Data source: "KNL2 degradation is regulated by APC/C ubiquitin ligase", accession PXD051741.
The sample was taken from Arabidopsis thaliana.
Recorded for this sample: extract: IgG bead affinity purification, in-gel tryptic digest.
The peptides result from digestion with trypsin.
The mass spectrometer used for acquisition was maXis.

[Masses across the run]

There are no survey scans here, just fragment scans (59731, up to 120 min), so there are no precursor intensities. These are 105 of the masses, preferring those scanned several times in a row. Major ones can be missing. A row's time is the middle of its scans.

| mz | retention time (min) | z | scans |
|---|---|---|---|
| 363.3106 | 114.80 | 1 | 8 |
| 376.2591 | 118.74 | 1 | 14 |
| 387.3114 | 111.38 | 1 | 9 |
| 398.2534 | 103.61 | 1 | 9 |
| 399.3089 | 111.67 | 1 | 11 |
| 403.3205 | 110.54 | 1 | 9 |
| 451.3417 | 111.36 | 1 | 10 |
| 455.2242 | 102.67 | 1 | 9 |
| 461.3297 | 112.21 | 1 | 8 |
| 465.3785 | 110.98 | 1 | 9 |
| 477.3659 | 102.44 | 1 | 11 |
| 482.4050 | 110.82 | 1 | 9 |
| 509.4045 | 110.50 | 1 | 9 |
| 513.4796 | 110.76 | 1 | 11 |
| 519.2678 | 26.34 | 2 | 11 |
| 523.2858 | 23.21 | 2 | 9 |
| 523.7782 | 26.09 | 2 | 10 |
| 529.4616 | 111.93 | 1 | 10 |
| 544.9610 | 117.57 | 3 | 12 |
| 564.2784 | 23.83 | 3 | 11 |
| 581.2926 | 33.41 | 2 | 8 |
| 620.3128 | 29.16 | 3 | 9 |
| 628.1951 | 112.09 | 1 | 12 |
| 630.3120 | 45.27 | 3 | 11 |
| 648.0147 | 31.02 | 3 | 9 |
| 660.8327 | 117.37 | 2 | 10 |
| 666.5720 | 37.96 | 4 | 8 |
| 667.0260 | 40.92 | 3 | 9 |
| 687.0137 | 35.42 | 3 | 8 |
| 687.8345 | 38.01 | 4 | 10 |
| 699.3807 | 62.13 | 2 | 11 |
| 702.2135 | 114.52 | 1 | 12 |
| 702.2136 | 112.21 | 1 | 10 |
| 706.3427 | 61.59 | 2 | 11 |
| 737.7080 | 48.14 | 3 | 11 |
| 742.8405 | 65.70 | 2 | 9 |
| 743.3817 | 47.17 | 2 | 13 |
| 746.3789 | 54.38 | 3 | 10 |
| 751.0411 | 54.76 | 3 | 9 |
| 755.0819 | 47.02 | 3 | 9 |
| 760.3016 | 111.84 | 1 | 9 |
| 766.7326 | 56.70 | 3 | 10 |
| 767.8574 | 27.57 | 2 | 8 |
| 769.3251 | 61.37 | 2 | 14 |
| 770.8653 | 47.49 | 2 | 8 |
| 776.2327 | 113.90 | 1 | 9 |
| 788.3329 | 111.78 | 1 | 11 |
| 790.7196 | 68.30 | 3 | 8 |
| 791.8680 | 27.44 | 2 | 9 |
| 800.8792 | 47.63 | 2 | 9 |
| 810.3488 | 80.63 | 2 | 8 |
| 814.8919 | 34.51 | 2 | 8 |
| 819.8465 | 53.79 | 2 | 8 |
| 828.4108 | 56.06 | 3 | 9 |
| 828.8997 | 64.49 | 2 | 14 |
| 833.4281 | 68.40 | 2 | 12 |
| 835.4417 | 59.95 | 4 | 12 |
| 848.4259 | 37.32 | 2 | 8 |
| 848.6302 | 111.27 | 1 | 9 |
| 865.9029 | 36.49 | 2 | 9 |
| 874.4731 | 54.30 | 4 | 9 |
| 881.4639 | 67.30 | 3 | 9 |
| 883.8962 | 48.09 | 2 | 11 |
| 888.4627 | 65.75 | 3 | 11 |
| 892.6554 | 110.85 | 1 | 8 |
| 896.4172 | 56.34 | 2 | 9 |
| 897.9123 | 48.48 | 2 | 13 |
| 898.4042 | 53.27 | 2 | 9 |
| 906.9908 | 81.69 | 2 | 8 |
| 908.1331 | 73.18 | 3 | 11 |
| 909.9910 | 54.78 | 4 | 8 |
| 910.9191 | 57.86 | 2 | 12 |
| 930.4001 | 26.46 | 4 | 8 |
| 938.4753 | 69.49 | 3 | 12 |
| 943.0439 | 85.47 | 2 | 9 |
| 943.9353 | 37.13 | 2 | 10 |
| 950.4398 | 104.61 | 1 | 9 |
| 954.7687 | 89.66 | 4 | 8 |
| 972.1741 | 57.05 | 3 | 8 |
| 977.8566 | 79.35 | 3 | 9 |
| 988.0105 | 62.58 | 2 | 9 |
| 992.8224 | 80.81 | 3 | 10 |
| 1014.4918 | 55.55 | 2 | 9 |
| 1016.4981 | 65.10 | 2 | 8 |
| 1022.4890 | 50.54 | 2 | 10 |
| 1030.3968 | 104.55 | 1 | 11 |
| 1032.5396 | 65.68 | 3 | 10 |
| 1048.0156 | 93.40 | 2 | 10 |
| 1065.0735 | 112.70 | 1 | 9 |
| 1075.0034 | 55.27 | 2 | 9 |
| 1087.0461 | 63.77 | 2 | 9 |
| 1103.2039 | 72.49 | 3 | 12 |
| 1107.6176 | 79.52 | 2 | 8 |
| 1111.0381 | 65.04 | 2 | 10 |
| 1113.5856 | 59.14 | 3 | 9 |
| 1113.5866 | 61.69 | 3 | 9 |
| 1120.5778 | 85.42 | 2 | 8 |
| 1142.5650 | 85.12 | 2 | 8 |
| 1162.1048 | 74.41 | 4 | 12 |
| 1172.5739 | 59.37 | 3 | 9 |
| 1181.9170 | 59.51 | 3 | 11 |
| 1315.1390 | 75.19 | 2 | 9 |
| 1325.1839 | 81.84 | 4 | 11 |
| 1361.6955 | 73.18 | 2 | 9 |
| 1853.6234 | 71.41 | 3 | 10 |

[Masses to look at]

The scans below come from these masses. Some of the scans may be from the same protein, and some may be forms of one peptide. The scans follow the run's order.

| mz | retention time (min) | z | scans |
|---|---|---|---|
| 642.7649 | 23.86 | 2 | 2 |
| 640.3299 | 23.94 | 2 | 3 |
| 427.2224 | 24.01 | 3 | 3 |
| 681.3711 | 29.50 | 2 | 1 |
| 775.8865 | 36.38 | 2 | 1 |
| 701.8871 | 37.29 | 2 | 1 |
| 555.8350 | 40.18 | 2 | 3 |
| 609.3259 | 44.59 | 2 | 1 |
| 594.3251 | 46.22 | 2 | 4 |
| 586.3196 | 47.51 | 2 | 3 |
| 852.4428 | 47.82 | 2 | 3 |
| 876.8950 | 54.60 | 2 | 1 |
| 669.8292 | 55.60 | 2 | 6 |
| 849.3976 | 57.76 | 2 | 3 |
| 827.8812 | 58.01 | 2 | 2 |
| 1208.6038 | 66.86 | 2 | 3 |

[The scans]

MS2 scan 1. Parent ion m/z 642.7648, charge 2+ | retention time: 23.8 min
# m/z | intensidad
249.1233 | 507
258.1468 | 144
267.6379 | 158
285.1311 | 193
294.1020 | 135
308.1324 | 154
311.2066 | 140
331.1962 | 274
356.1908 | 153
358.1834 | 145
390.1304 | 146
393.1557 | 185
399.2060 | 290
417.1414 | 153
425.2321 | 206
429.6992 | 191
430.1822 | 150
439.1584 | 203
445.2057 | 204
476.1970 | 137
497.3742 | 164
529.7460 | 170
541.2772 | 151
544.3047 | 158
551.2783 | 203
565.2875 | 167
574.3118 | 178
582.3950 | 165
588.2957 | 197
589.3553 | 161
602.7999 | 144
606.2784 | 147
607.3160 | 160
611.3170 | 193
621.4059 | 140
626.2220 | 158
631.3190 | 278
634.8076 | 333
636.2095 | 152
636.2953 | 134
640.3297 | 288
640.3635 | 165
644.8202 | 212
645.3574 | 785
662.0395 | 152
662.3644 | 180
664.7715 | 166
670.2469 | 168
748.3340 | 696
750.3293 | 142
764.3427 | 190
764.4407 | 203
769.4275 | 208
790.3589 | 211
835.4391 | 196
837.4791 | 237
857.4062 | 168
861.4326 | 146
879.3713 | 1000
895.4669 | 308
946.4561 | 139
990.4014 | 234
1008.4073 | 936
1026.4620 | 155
What each peak is:
* 249.12 = a(2)
* 331.20 = y(3)
* 390.13 = int. EEM
* 588.30 = y(5)
* 879.37 = y(7)
* 990.40 = y(8)-H2O
* 1008.41 = y(8)
Assignment: FEEMC[Carbamidomethyl]QESPK
Conf.: 99%
Other possibilities: none
From: Translation initiation factor eIF2B subunit epsilon (AXX17_At2g31540, A0A178W1Q6)

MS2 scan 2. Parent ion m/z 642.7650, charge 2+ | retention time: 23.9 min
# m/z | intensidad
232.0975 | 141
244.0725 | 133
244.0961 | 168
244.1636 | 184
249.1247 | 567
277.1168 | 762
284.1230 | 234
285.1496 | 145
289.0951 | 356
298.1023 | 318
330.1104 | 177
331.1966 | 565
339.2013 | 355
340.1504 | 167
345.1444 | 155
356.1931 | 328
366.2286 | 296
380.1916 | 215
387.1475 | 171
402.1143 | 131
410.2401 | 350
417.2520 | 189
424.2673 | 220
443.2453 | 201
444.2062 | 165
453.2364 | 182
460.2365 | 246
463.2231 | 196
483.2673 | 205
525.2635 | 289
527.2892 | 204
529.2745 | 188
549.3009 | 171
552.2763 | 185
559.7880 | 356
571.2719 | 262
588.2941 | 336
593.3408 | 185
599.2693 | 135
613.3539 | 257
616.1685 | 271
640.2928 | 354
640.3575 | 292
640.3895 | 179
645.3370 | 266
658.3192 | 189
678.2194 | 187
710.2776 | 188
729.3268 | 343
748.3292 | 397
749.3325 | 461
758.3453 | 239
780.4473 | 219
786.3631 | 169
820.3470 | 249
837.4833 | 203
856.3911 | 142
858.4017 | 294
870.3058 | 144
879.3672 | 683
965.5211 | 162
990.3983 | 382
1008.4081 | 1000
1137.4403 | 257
Same precursor as scan 1 and at about the same time. The peaks in common include that scan's y(3), y(5), y(7) and y(8).
What each peak is:
* 244.16 = y(2)
* 249.12 = a(2)
* 277.12 = b(2)
* 331.20 = y(3)
* 460.24 = y(4)
* 571.27 = y(5)-NH3
* 588.29 = y(5)
* 748.33 = y(6)
* 879.37 = y(7)
* 990.40 = y(8)-H2O
* 1008.41 = y(8)
* 1137.44 = y(9)
Assignment: FEEMC[Carbamidomethyl]QESPK
Conf.: 99%
Other possibilities: none
From: Translation initiation factor eIF2B subunit epsilon (AXX17_At2g31540, A0A178W1Q6)

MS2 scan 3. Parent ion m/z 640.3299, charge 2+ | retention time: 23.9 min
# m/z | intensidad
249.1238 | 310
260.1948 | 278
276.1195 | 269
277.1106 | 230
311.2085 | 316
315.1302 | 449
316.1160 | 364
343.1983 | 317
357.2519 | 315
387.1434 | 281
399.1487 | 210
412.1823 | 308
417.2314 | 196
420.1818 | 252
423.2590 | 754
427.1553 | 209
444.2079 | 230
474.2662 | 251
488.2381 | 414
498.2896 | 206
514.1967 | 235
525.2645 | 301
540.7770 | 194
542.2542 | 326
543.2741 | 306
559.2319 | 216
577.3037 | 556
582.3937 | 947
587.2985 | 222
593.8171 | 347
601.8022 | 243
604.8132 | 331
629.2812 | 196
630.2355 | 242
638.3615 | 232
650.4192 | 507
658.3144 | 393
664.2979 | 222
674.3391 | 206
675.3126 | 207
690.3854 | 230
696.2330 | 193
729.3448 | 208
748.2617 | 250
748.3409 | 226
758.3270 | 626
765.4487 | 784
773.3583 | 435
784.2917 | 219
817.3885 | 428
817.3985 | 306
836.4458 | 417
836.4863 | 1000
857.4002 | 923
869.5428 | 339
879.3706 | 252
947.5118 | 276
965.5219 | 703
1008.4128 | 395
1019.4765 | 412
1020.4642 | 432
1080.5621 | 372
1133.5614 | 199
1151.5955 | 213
What each peak is:
* 260.19 = y(2)
* 315.13 = b(4)
* 316.12 = int. ADE
* 343.20 = int. DKV
* 423.26 = y(3)
* 444.21 = int. EADK
* 474.27 = y(8)-H2O^2
* 540.78 = y(9)^2
* 604.81 = y(11)^2
* 630.24 = b(7)
* 650.42 = y(5)
* 758.33 = b(8)
* 765.45 = y(6)
* 836.49 = y(7)
* 857.40 = b(9)
* 947.51 = y(8)-H2O
* 965.52 = y(8)
* 1020.46 = b(10)
* 1080.56 = y(9)
* 1133.56 = b(11)
* 1151.60 = y(10)
Assignment: AGADEADKVYLK
Conf.: 99%
Other possibilities: none
From: Translation initiation factor eIF2B subunit epsilon (AXX17_At2g31540, A0A178W1Q6)

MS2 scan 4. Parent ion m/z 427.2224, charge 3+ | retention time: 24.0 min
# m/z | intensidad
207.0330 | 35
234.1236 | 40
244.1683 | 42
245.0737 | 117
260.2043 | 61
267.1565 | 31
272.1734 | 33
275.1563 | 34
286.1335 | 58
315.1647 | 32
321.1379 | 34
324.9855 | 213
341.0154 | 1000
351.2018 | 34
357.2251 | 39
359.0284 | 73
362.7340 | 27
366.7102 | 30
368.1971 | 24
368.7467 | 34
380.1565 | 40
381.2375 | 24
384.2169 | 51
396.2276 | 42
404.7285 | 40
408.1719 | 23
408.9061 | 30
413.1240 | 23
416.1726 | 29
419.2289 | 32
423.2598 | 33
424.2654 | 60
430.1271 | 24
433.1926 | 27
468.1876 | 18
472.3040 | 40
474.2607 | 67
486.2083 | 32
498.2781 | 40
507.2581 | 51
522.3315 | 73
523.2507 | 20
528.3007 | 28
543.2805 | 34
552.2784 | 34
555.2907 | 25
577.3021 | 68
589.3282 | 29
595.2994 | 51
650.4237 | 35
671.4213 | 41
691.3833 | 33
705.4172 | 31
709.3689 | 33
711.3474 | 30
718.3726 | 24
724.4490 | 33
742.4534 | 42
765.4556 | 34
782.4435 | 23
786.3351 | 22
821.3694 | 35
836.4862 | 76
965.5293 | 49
The same neutral mass as scan 3, in a different charge state and at about the same time. Shared peaks include that scan's y(3), y(5), y(6), y(7) and y(8).
What each peak is:
* 423.26 = y(3)
* 474.26 = y(8)-H2O^2
* 522.33 = y(4)
* 650.42 = y(5)
* 765.46 = y(6)
* 836.49 = y(7)
* 965.53 = y(8)
Assignment: AGADEADKVYLK
Conf.: 90%
Other possibilities: none
From: Translation initiation factor eIF2B subunit epsilon (AXX17_At2g31540, A0A178W1Q6)

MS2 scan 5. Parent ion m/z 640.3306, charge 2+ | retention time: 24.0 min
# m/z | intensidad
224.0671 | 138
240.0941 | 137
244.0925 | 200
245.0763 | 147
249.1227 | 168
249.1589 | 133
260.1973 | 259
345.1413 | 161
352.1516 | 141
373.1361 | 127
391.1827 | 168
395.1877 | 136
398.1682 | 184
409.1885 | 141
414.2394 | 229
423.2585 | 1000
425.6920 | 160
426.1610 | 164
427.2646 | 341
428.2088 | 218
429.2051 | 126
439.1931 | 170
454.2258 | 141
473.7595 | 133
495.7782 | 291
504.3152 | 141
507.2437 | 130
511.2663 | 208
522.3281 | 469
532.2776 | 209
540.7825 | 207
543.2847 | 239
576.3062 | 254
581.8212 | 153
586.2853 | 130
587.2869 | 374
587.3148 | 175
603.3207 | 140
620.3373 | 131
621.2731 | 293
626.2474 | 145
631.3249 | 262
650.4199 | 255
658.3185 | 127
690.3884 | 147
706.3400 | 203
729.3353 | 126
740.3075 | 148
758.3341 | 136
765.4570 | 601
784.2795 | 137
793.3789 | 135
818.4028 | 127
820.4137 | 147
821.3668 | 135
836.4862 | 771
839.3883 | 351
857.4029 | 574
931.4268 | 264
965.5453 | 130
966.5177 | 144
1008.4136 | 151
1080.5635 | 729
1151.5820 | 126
Same neutral mass as scan 4, in a different charge state and at about the same time. Shared peaks include that scan's y(3), y(4), y(5), y(6), y(7) and y(8).
What each peak is:
* 244.09 = int. GAD
* 245.08 = int. DE
* 260.20 = y(2)
* 373.14 = int. GADE
* 423.26 = y(3)
* 426.16 = b(5)-H2O
* 429.21 = b(9)^2
* 522.33 = y(4)
* 532.28 = y(9)-NH3^2
* 540.78 = y(9)^2
* 576.31 = y(10)^2
* 631.32 = parent-H2O^2
* 650.42 = y(5)
* 740.31 = b(8)-H2O
* 758.33 = b(8)
* 765.46 = y(6)
* 836.49 = y(7)
* 839.39 = b(9)-H2O
* 857.40 = b(9)
* 965.55 = y(8)
* 1080.56 = y(9)
* 1151.58 = y(10)
Assignment: AGADEADKVYLK
Conf.: 99%
Other possibilities: none
From: Translation initiation factor eIF2B subunit epsilon (AXX17_At2g31540, A0A178W1Q6)

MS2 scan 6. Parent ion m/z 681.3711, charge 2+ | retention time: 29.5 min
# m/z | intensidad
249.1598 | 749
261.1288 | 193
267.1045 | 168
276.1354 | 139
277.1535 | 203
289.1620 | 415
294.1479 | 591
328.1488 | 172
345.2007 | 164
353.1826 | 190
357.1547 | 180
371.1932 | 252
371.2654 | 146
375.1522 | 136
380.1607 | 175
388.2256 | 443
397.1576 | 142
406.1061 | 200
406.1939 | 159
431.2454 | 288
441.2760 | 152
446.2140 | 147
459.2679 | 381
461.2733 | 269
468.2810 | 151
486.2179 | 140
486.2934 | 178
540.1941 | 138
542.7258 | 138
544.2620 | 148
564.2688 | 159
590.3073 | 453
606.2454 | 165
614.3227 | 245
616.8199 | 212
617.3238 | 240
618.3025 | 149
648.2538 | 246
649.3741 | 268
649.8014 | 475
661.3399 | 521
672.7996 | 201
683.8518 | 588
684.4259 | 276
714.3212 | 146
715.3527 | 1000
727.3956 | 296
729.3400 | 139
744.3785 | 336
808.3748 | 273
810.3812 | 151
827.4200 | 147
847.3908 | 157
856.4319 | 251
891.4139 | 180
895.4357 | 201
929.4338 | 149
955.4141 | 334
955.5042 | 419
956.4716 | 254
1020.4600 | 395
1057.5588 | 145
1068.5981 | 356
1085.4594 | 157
What each peak is:
* 276.14 = y(2)-H2O
* 294.15 = y(2)
* 614.32 = b(5)
* 617.32 = y(10)^2
* 649.37 = parent-CH4SO^2
* 684.43 = y(6)-CH4SO
* 727.40 = b(6)
* 856.43 = b(7)
* 955.50 = b(8)
* 1068.60 = b(9)
Assignment: KIDEQIEVIM[Oxidation]K
Conf.: 90%
Other possibilities: none
From: Translation initiation factor eIF2B subunit epsilon (AXX17_At2g31540, A0A178W1Q6)
Probably mixed in: IYEM[Oxidation]M[Oxidation]AMAVGGR [z=2] - b(2) 277.15, y(3) 289.16, b(3) 406.19, y(5) 459.27, y(6) 590.31, y(7) 661.34, y(8) 808.37, y(9) 955.41

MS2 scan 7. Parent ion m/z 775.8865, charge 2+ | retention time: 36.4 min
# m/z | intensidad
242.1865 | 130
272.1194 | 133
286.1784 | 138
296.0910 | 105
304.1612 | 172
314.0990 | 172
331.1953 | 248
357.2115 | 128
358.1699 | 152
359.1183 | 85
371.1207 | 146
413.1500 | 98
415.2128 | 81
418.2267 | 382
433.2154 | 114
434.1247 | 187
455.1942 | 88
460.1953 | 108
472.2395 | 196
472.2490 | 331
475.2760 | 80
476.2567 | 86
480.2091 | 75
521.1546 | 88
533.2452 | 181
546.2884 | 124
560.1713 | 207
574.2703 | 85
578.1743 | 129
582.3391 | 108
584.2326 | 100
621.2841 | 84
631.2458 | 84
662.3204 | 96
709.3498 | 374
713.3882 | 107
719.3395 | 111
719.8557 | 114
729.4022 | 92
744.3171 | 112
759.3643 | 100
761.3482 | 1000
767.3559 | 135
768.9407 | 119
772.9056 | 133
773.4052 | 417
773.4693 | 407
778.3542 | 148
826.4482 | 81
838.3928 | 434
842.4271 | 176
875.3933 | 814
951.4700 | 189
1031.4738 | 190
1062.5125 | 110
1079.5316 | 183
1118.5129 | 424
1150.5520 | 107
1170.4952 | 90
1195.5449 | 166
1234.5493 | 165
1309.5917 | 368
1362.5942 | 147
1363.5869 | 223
What each peak is:
* 242.19 = b(2)
* 304.16 = y(2)
* 357.21 = b(3)
* 359.12 = int. DDQ
* 472.24 = b(4)
* 546.29 = y(4)
* 709.35 = y(5)
* 713.39 = b(6)
* 719.34 = y(11)^2
* 838.39 = y(6)
* 842.43 = b(7)
* 951.47 = y(7)
* 1062.51 = y(8)-NH3
* 1079.53 = y(8)
* 1309.59 = y(10)
Assignment: LKDDQLEYLEER
Conf.: 99%
Other possibilities: none
From: Heat shock protein 90-1 (HSP90-1, P27323)

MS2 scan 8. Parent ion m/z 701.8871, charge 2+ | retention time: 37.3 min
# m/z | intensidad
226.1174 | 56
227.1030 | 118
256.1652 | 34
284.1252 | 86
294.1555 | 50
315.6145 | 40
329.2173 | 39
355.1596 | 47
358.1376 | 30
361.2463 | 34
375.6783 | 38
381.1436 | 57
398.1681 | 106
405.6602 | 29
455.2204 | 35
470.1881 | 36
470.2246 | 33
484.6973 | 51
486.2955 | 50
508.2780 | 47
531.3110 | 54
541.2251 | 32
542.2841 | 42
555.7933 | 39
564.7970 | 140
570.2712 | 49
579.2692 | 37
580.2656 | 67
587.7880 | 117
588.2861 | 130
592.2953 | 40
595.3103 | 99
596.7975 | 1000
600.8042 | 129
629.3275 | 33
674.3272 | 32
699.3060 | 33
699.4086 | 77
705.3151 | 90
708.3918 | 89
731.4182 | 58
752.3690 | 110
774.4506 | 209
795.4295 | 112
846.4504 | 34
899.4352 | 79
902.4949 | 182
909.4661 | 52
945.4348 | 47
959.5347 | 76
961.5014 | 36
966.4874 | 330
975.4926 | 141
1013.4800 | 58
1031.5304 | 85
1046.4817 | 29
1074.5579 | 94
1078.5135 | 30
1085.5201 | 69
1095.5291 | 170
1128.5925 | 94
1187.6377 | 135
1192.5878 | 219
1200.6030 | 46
What each peak is:
* 329.22 = b(3)
* 629.33 = b(6)
* 774.45 = y(6)
* 902.49 = y(7)
* 959.53 = y(8)
* 1074.56 = y(9)
* 1187.64 = y(10)
Assignment: SKLDGQPELFIR
Conf.: 90%
Other possibilities: none
From: Heat shock protein 90-1 (HSP90-1, P27323)

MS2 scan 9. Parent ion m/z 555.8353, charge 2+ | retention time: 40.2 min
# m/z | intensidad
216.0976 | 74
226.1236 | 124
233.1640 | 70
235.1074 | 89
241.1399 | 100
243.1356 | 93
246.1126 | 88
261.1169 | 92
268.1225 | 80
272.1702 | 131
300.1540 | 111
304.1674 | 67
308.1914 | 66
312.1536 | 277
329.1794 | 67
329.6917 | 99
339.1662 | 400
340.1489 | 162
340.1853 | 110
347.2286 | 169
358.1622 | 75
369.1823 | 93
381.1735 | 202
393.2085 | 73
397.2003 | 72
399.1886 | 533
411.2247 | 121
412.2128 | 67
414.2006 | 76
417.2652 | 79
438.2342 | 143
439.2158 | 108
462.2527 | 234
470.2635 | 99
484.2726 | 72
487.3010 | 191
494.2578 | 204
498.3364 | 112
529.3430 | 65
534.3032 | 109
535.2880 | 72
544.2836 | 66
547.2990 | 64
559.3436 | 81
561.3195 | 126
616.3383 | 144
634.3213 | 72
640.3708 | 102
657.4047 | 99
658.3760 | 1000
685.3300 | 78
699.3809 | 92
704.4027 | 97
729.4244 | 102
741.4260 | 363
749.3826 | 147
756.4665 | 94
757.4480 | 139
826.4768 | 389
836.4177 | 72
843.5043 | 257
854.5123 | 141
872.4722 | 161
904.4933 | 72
What each peak is:
* 529.34 = y(4)
* 640.37 = y(5)-NH3
* 657.40 = y(5)
* 756.47 = y(6)
* 826.48 = y(7)-NH3
* 843.50 = y(7)
Assignment: LGPSVQLLQR
Conf.: 90%
Other possibilities: none
From: Beta-Casp domain-containing protein (AN1_LOCUS12089, A0A654F507)

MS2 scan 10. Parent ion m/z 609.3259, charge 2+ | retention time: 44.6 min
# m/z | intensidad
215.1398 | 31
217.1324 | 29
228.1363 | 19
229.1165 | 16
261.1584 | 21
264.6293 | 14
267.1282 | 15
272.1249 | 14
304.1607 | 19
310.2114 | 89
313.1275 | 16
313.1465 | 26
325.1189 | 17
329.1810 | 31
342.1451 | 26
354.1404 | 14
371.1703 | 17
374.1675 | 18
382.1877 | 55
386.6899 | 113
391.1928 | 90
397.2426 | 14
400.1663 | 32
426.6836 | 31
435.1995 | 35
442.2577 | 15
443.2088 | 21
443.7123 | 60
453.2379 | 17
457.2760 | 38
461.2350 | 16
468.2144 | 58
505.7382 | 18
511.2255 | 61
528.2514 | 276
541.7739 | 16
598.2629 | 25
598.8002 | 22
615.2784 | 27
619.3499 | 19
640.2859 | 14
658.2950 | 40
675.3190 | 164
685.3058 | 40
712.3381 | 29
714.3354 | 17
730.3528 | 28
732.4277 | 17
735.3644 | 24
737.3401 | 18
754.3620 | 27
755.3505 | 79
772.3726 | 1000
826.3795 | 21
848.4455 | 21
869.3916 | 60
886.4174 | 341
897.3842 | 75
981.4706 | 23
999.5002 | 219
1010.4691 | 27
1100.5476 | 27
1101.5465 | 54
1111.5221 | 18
What each peak is:
* 229.12 = b(2)
* 468.21 = b(4)-H2O
* 619.35 = y(5)
* 732.43 = y(6)
Assignment: IDEQIEVIMK
Conf.: 50%
Other possibilities: none
From: Translation initiation factor eIF2B subunit epsilon (AXX17_At2g31540, A0A178W1Q6), if the peptide is right

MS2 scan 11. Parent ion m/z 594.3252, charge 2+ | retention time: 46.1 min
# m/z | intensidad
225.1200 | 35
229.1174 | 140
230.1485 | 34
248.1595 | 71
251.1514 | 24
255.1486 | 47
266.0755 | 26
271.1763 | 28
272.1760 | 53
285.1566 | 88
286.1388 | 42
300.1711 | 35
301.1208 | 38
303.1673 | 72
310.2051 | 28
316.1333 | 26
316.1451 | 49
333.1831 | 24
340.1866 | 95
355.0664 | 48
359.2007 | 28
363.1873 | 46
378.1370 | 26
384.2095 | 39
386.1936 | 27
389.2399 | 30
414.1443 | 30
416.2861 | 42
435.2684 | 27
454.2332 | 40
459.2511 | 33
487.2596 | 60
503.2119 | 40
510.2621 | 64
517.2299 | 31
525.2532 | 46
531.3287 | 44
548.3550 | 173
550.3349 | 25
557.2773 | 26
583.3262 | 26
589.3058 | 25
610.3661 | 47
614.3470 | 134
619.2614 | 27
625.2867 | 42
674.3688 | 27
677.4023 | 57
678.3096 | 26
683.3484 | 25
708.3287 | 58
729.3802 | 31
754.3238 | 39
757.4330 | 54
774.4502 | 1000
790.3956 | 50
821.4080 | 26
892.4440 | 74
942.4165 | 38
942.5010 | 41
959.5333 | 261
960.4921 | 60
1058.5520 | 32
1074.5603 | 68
Against scan 8, the neutral mass is about 215.12 Da lighter. Shared peaks include scan 8's y(6), y(8) and y(9).
What each peak is:
* 229.12 = b(2)
* 271.18 = y(2)-NH3
* 286.14 = b(3)
* 340.19 = int. PEL
* 435.27 = y(3)
* 531.33 = y(4)-NH3
* 548.36 = y(4)
* 677.40 = y(5)
* 757.43 = y(6)-NH3
* 774.45 = y(6)
* 942.50 = y(8)-NH3
* 959.53 = y(8)
* 1074.56 = y(9)
Assignment: LDGQPELFIR
Conf.: 99%
Other possibilities: none
From: Heat shock protein 90-1 (HSP90-1, P27323)

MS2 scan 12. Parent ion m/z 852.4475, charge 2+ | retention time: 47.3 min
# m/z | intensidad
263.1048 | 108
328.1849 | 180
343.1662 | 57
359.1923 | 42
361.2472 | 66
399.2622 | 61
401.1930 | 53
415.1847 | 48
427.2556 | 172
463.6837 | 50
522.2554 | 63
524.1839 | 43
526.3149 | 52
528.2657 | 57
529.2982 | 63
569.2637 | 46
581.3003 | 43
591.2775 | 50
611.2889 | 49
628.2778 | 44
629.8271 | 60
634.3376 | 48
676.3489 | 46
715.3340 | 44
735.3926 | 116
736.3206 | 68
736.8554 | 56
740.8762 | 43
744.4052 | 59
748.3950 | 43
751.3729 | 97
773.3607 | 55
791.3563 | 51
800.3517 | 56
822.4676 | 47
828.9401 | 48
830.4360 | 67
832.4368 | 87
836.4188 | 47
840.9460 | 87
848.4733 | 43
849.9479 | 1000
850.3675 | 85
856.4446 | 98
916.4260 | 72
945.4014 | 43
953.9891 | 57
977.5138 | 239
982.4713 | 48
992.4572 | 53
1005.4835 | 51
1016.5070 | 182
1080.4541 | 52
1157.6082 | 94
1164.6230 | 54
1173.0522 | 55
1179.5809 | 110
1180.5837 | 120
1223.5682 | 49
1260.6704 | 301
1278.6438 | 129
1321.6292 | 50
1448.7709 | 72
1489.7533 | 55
What each peak is:
* 328.18 = b(3)
* 522.26 = b(5)-NH3
* 634.34 = y(6)
* 735.39 = y(7)
* 736.86 = y(14)-NH3^2
* 836.42 = b(8)-H2O
* 848.47 = y(8)
* 977.51 = y(9)
* 1260.67 = y(12)
* 1489.75 = y(14)
Assignment: IVDNPSVEITTDLASK isolated at M+2
Conf.: 85%
Other possibilities: none
From: Beta-Casp domain-containing protein (AN1_LOCUS12089, A0A654F507)

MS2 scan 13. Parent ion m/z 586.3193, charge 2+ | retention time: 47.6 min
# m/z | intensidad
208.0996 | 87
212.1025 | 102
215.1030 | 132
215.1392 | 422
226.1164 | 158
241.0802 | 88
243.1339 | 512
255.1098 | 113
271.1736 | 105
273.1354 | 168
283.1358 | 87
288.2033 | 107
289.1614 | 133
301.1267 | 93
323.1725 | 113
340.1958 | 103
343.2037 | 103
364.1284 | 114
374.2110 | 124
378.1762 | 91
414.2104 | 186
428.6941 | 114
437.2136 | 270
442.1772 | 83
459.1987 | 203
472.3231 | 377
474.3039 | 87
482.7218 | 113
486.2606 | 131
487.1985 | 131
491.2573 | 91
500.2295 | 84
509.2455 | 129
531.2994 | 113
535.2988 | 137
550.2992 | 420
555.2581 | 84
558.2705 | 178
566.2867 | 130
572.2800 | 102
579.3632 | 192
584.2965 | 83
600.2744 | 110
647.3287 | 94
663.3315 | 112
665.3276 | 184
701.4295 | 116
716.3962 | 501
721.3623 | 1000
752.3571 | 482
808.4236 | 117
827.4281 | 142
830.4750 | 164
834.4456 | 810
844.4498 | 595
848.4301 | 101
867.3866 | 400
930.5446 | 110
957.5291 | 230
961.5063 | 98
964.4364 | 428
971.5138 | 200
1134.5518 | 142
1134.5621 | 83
What each peak is:
* 215.10 = b(2)
* 271.17 = y(2)-NH3
* 288.20 = y(2)
* 414.21 = y(7)-NH3^2
* 472.32 = y(4)
* 716.40 = y(6)
* 827.43 = y(7)-NH3
* 844.45 = y(7)
* 957.53 = y(8)
Assignment: DVLQEDAILR
Conf.: 99%
Other possibilities: none
From: Translation initiation factor eIF2B subunit epsilon (AXX17_At2g31540, A0A178W1Q6)

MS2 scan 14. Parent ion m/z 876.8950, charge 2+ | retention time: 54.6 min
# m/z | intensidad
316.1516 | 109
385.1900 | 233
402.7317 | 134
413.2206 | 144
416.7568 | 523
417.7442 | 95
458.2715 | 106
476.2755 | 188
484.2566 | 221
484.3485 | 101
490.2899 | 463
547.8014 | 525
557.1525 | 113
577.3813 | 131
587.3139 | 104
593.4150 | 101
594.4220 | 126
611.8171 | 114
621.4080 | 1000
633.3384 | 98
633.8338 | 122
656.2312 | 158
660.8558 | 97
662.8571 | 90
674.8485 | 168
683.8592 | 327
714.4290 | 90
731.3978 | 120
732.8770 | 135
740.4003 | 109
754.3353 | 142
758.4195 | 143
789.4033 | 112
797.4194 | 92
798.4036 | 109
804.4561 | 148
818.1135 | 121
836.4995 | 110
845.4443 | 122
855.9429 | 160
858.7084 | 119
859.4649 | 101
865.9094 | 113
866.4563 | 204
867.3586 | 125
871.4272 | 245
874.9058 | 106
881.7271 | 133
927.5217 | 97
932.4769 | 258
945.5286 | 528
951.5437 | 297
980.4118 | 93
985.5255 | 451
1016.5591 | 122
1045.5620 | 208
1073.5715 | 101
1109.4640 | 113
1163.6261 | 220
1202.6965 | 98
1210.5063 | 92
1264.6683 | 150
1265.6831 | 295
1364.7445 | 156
What each peak is:
* 316.15 = b(3)
* 980.41 = y(8)
* 1109.46 = y(9)
* 1210.51 = y(10)
Assignment: DSLLNTEDSLEEMEK
Conf.: 90%
Other possibilities: none
From: Beta-Casp domain-containing protein (AN1_LOCUS12089, A0A654F507)

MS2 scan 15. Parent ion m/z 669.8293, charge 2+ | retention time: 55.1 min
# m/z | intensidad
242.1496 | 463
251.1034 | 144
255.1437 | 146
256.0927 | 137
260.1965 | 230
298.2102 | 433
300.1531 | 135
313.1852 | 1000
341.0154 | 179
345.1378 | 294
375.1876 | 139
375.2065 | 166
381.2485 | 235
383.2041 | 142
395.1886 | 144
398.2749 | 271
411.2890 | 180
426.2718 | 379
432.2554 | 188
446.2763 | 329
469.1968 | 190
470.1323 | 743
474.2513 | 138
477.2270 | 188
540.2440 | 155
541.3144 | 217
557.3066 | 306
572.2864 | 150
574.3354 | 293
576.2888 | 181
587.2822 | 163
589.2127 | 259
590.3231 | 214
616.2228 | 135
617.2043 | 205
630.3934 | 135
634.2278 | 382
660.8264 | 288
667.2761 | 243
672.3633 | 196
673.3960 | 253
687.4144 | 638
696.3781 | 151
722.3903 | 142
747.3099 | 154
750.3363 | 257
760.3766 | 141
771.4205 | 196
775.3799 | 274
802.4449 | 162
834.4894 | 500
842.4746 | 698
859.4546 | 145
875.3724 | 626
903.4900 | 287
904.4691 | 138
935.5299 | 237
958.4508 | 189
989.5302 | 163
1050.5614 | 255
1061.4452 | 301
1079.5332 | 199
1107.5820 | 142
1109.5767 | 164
What each peak is:
* 260.20 = y(2)
* 446.28 = y(3)
* 541.31 = int. IQWL
* 557.31 = y(4)-NH3
* 574.34 = y(4)
* 634.23 = b(5)-H2O
* 660.83 = parent-H2O^2
* 687.41 = y(5)
* 747.31 = b(6)-H2O
* 834.49 = y(6)
* 875.37 = b(7)-H2O
* 935.53 = y(7)
* 1050.56 = y(8)
* 1061.45 = b(8)-H2O
Assignment: QC[Carbamidomethyl]DTFIQWLK
Conf.: 99%
Other possibilities: none
From: Translation initiation factor eIF2B subunit epsilon (AXX17_At2g31540, A0A178W1Q6)

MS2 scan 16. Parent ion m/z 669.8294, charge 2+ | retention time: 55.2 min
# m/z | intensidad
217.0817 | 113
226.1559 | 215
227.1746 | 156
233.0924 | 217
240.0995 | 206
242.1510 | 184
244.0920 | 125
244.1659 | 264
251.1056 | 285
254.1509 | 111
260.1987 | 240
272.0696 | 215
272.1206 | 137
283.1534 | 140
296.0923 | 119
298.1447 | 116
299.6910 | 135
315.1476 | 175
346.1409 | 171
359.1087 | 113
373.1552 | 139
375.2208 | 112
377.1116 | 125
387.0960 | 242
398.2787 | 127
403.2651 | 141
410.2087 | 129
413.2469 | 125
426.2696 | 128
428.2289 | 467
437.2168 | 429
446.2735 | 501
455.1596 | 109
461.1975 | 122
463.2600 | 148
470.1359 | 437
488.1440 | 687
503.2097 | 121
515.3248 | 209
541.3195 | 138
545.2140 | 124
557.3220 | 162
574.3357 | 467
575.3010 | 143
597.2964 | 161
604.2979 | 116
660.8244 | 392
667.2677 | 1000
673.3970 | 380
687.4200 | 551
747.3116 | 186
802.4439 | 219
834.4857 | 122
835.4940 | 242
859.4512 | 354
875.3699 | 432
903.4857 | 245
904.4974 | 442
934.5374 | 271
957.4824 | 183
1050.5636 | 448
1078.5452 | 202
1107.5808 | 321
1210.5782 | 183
Same precursor as scan 15 and at about the same time. Shared peaks include scan 15's y(2), y(3), y(4), y(5), y(6) and y(8).
What each peak is:
* 260.20 = y(2)
* 272.07 = b(2)-NH3
* 377.11 = int. C[Carbamidomethyl]DT
* 387.10 = b(3)-NH3
* 428.23 = int. IQW
* 446.27 = y(3)
* 488.14 = b(4)-NH3
* 574.34 = y(4)
* 575.30 = int. FIQW
* 597.30 = y(9)-NH3^2
* 660.82 = parent-H2O^2
* 687.42 = y(5)
* 747.31 = b(6)-H2O
* 834.49 = y(6)
* 875.37 = b(7)-H2O
* 1050.56 = y(8)
* 1210.58 = y(9)
Assignment: QC[Carbamidomethyl]DTFIQWLK
Conf.: 99%
Other possibilities: none
From: Translation initiation factor eIF2B subunit epsilon (AXX17_At2g31540, A0A178W1Q6)

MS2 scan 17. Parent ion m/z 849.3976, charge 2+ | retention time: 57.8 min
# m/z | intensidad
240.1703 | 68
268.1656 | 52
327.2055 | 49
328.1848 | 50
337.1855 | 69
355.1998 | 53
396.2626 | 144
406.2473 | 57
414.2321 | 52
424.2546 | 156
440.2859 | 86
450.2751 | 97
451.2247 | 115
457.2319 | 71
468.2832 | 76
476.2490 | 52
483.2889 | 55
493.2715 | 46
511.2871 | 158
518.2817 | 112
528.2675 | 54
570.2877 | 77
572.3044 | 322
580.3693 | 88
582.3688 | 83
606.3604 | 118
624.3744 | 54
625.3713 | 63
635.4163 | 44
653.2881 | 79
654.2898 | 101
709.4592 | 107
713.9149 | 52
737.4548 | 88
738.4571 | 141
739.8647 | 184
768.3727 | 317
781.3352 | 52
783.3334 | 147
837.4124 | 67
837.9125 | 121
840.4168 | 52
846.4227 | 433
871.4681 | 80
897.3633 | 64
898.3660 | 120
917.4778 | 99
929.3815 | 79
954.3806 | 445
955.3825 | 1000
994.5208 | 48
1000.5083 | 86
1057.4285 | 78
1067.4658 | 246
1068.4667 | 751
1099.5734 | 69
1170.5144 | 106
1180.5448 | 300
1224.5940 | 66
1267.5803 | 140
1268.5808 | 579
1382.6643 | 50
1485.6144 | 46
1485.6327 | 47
What each peak is: no ion series assigned
Assignment: unidentified

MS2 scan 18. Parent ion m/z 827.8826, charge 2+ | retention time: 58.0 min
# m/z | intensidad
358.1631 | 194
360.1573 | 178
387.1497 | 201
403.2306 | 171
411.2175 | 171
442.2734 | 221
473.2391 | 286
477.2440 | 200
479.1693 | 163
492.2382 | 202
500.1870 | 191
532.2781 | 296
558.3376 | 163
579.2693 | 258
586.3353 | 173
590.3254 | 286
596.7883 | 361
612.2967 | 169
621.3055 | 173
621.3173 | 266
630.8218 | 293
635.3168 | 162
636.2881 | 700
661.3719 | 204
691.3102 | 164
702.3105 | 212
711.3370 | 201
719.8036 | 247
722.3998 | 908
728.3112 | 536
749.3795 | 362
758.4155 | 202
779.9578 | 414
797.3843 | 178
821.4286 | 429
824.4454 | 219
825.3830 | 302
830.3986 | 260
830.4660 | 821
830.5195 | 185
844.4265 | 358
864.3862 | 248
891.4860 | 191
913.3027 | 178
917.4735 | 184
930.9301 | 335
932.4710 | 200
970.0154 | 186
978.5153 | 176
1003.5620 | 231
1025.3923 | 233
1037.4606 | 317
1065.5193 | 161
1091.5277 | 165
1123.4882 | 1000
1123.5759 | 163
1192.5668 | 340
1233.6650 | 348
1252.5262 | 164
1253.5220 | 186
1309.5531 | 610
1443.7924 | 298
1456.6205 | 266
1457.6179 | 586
What each peak is:
* 403.23 = b(4)
* 492.24 = y(3)
* 532.28 = b(5)
* 579.27 = y(4)
* 636.29 = y(5)
* 719.80 = y(13)-H2O^2
* 749.38 = y(6)
* 864.39 = y(7)
* 1123.49 = y(10)
* 1252.53 = y(11)
* 1253.52 = y(11) isotope
* 1309.55 = y(12)
* 1456.62 = y(13)
Assignment: VVFGESGDDLGSWMR
Conf.: 99%
Other possibilities: none
From: Beta-Casp domain-containing protein (AN1_LOCUS12089, A0A654F507)

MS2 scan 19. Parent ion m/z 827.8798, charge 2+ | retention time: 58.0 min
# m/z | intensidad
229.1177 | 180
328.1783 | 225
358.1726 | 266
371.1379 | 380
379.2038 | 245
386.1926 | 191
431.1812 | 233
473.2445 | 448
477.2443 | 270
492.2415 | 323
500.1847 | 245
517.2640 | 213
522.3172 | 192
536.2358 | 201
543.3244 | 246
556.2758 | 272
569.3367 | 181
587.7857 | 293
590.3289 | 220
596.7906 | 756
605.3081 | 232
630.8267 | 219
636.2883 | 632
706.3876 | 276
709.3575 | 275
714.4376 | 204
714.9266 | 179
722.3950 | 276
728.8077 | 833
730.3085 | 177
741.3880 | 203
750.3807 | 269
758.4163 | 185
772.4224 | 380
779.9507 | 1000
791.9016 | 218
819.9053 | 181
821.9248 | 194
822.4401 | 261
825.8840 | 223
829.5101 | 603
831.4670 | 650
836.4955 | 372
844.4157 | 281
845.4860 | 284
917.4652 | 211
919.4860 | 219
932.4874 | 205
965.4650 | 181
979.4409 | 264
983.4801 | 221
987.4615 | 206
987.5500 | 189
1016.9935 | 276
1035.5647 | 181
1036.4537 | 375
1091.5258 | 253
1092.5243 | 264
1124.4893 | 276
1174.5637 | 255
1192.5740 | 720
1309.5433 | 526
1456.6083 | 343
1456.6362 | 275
Same precursor as scan 18 and at about the same time. Shared peaks include that scan's y(3), y(5), y(12) and y(13).
What each peak is:
* 492.24 = y(3)
* 636.29 = y(5)
* 728.81 = y(13)^2
* 979.44 = y(8)
* 1036.45 = y(9)
* 1309.54 = y(12)
* 1456.61 = y(13)
Assignment: VVFGESGDDLGSWMR
Conf.: 90%
Other possibilities: none
From: Beta-Casp domain-containing protein (AN1_LOCUS12089, A0A654F507)

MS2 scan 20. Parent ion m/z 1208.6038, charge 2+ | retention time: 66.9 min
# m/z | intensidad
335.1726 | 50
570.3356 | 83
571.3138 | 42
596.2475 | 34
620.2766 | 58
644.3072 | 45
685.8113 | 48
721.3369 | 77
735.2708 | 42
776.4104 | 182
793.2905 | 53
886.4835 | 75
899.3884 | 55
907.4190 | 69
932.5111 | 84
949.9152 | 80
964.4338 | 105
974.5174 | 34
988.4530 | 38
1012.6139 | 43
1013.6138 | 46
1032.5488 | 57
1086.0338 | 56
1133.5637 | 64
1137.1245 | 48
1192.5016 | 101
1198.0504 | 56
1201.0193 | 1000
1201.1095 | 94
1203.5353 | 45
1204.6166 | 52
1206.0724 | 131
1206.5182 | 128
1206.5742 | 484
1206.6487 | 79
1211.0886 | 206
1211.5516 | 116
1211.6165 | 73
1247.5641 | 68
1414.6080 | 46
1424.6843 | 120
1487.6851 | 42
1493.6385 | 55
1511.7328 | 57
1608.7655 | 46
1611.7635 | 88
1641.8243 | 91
What each peak is:
* 776.41 = y(7)
* 974.52 = b(9)-H2O
* 1133.56 = y(10)
* 1424.68 = y(13)
* 1511.73 = b(14)
Assignment: LYETALLTSGFSLDEPNTFAAR
Conf.: 60%
Other possibilities: none
From: Heat shock protein 90-1 (HSP90-1, P27323), if the peptide is right

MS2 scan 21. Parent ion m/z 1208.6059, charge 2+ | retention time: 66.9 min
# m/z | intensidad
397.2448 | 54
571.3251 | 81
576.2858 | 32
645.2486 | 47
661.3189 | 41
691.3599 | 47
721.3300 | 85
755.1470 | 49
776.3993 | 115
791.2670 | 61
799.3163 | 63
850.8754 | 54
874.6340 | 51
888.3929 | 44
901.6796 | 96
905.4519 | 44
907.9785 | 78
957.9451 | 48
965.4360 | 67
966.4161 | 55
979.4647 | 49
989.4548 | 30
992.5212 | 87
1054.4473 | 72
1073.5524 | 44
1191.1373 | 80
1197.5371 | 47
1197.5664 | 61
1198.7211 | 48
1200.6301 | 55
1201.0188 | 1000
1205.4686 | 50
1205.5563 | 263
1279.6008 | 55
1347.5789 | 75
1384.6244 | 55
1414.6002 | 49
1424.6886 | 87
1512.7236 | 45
What each peak is:
* 691.36 = b(6)
* 776.40 = y(7)
* 992.52 = b(9)
Assignment: LYETALLTSGFSLDEPNTFAAR
Conf.: 60%
Other possibilities: none
From: Heat shock protein 90-1 (HSP90-1, P27323), if the peptide is right

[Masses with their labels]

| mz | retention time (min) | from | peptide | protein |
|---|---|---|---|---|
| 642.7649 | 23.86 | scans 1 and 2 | FEEMC[Carbamidomethyl]QESPK | Translation initiation factor eIF2B subunit epsilon (A0A178W1Q6) |
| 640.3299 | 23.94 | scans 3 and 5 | AGADEADKVYLK | Translation initiation factor eIF2B subunit epsilon (A0A178W1Q6) |
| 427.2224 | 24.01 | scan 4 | AGADEADKVYLK | Translation initiation factor eIF2B subunit epsilon (A0A178W1Q6) |
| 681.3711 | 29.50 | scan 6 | KIDEQIEVIM[Oxidation]K | Translation initiation factor eIF2B subunit epsilon (A0A178W1Q6) |
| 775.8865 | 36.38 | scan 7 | LKDDQLEYLEER | HSP90-1 |
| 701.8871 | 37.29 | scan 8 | SKLDGQPELFIR | HSP90-1 |
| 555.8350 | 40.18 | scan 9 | LGPSVQLLQR | Beta-Casp domain-containing protein (A0A654F507) |
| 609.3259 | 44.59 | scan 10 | IDEQIEVIMK (uncertain) | Translation initiation factor eIF2B subunit epsilon (A0A178W1Q6), if the peptide is right |
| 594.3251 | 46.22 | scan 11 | LDGQPELFIR | HSP90-1 |
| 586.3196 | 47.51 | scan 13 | DVLQEDAILR | Translation initiation factor eIF2B subunit epsilon (A0A178W1Q6) |
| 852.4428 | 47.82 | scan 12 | IVDNPSVEITTDLASK isolated at M+2 | Beta-Casp domain-containing protein (A0A654F507) |
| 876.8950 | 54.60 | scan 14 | DSLLNTEDSLEEMEK | Beta-Casp domain-containing protein (A0A654F507) |
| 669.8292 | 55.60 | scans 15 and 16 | QC[Carbamidomethyl]DTFIQWLK | Translation initiation factor eIF2B subunit epsilon (A0A178W1Q6) |
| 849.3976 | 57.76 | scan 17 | no label | - |
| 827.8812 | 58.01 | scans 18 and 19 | VVFGESGDDLGSWMR | Beta-Casp domain-containing protein (A0A654F507) |
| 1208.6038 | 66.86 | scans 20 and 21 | LYETALLTSGFSLDEPNTFAAR (uncertain) | HSP90-1, if the peptide is right |

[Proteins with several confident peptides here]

- Scans 1, 2, 3, 4, 5, 6, 13, 15 and 16: 5 peptides of Translation initiation factor eIF2B subunit epsilon (AXX17_At2g31540, A0A178W1Q6). These scans cover residues 638-658, 675-684 and 690-711 of its 729 residues. Scan 10 may belong here too.
- Scans 7, 8 and 11: 3 peptides of Heat shock protein 90-1 (HSP90-1, P27323). These scans cover residues 55-66 and 178-189 of its 700 residues. Scans 20 and 21 may belong here too.
- Scans 9, 12, 14, 18 and 19: 4 peptides of Beta-Casp domain-containing protein (AN1_LOCUS12089, A0A654F507). These scans cover residues 184-198, 316-330, 459-468 and 559-574 of its 700 residues.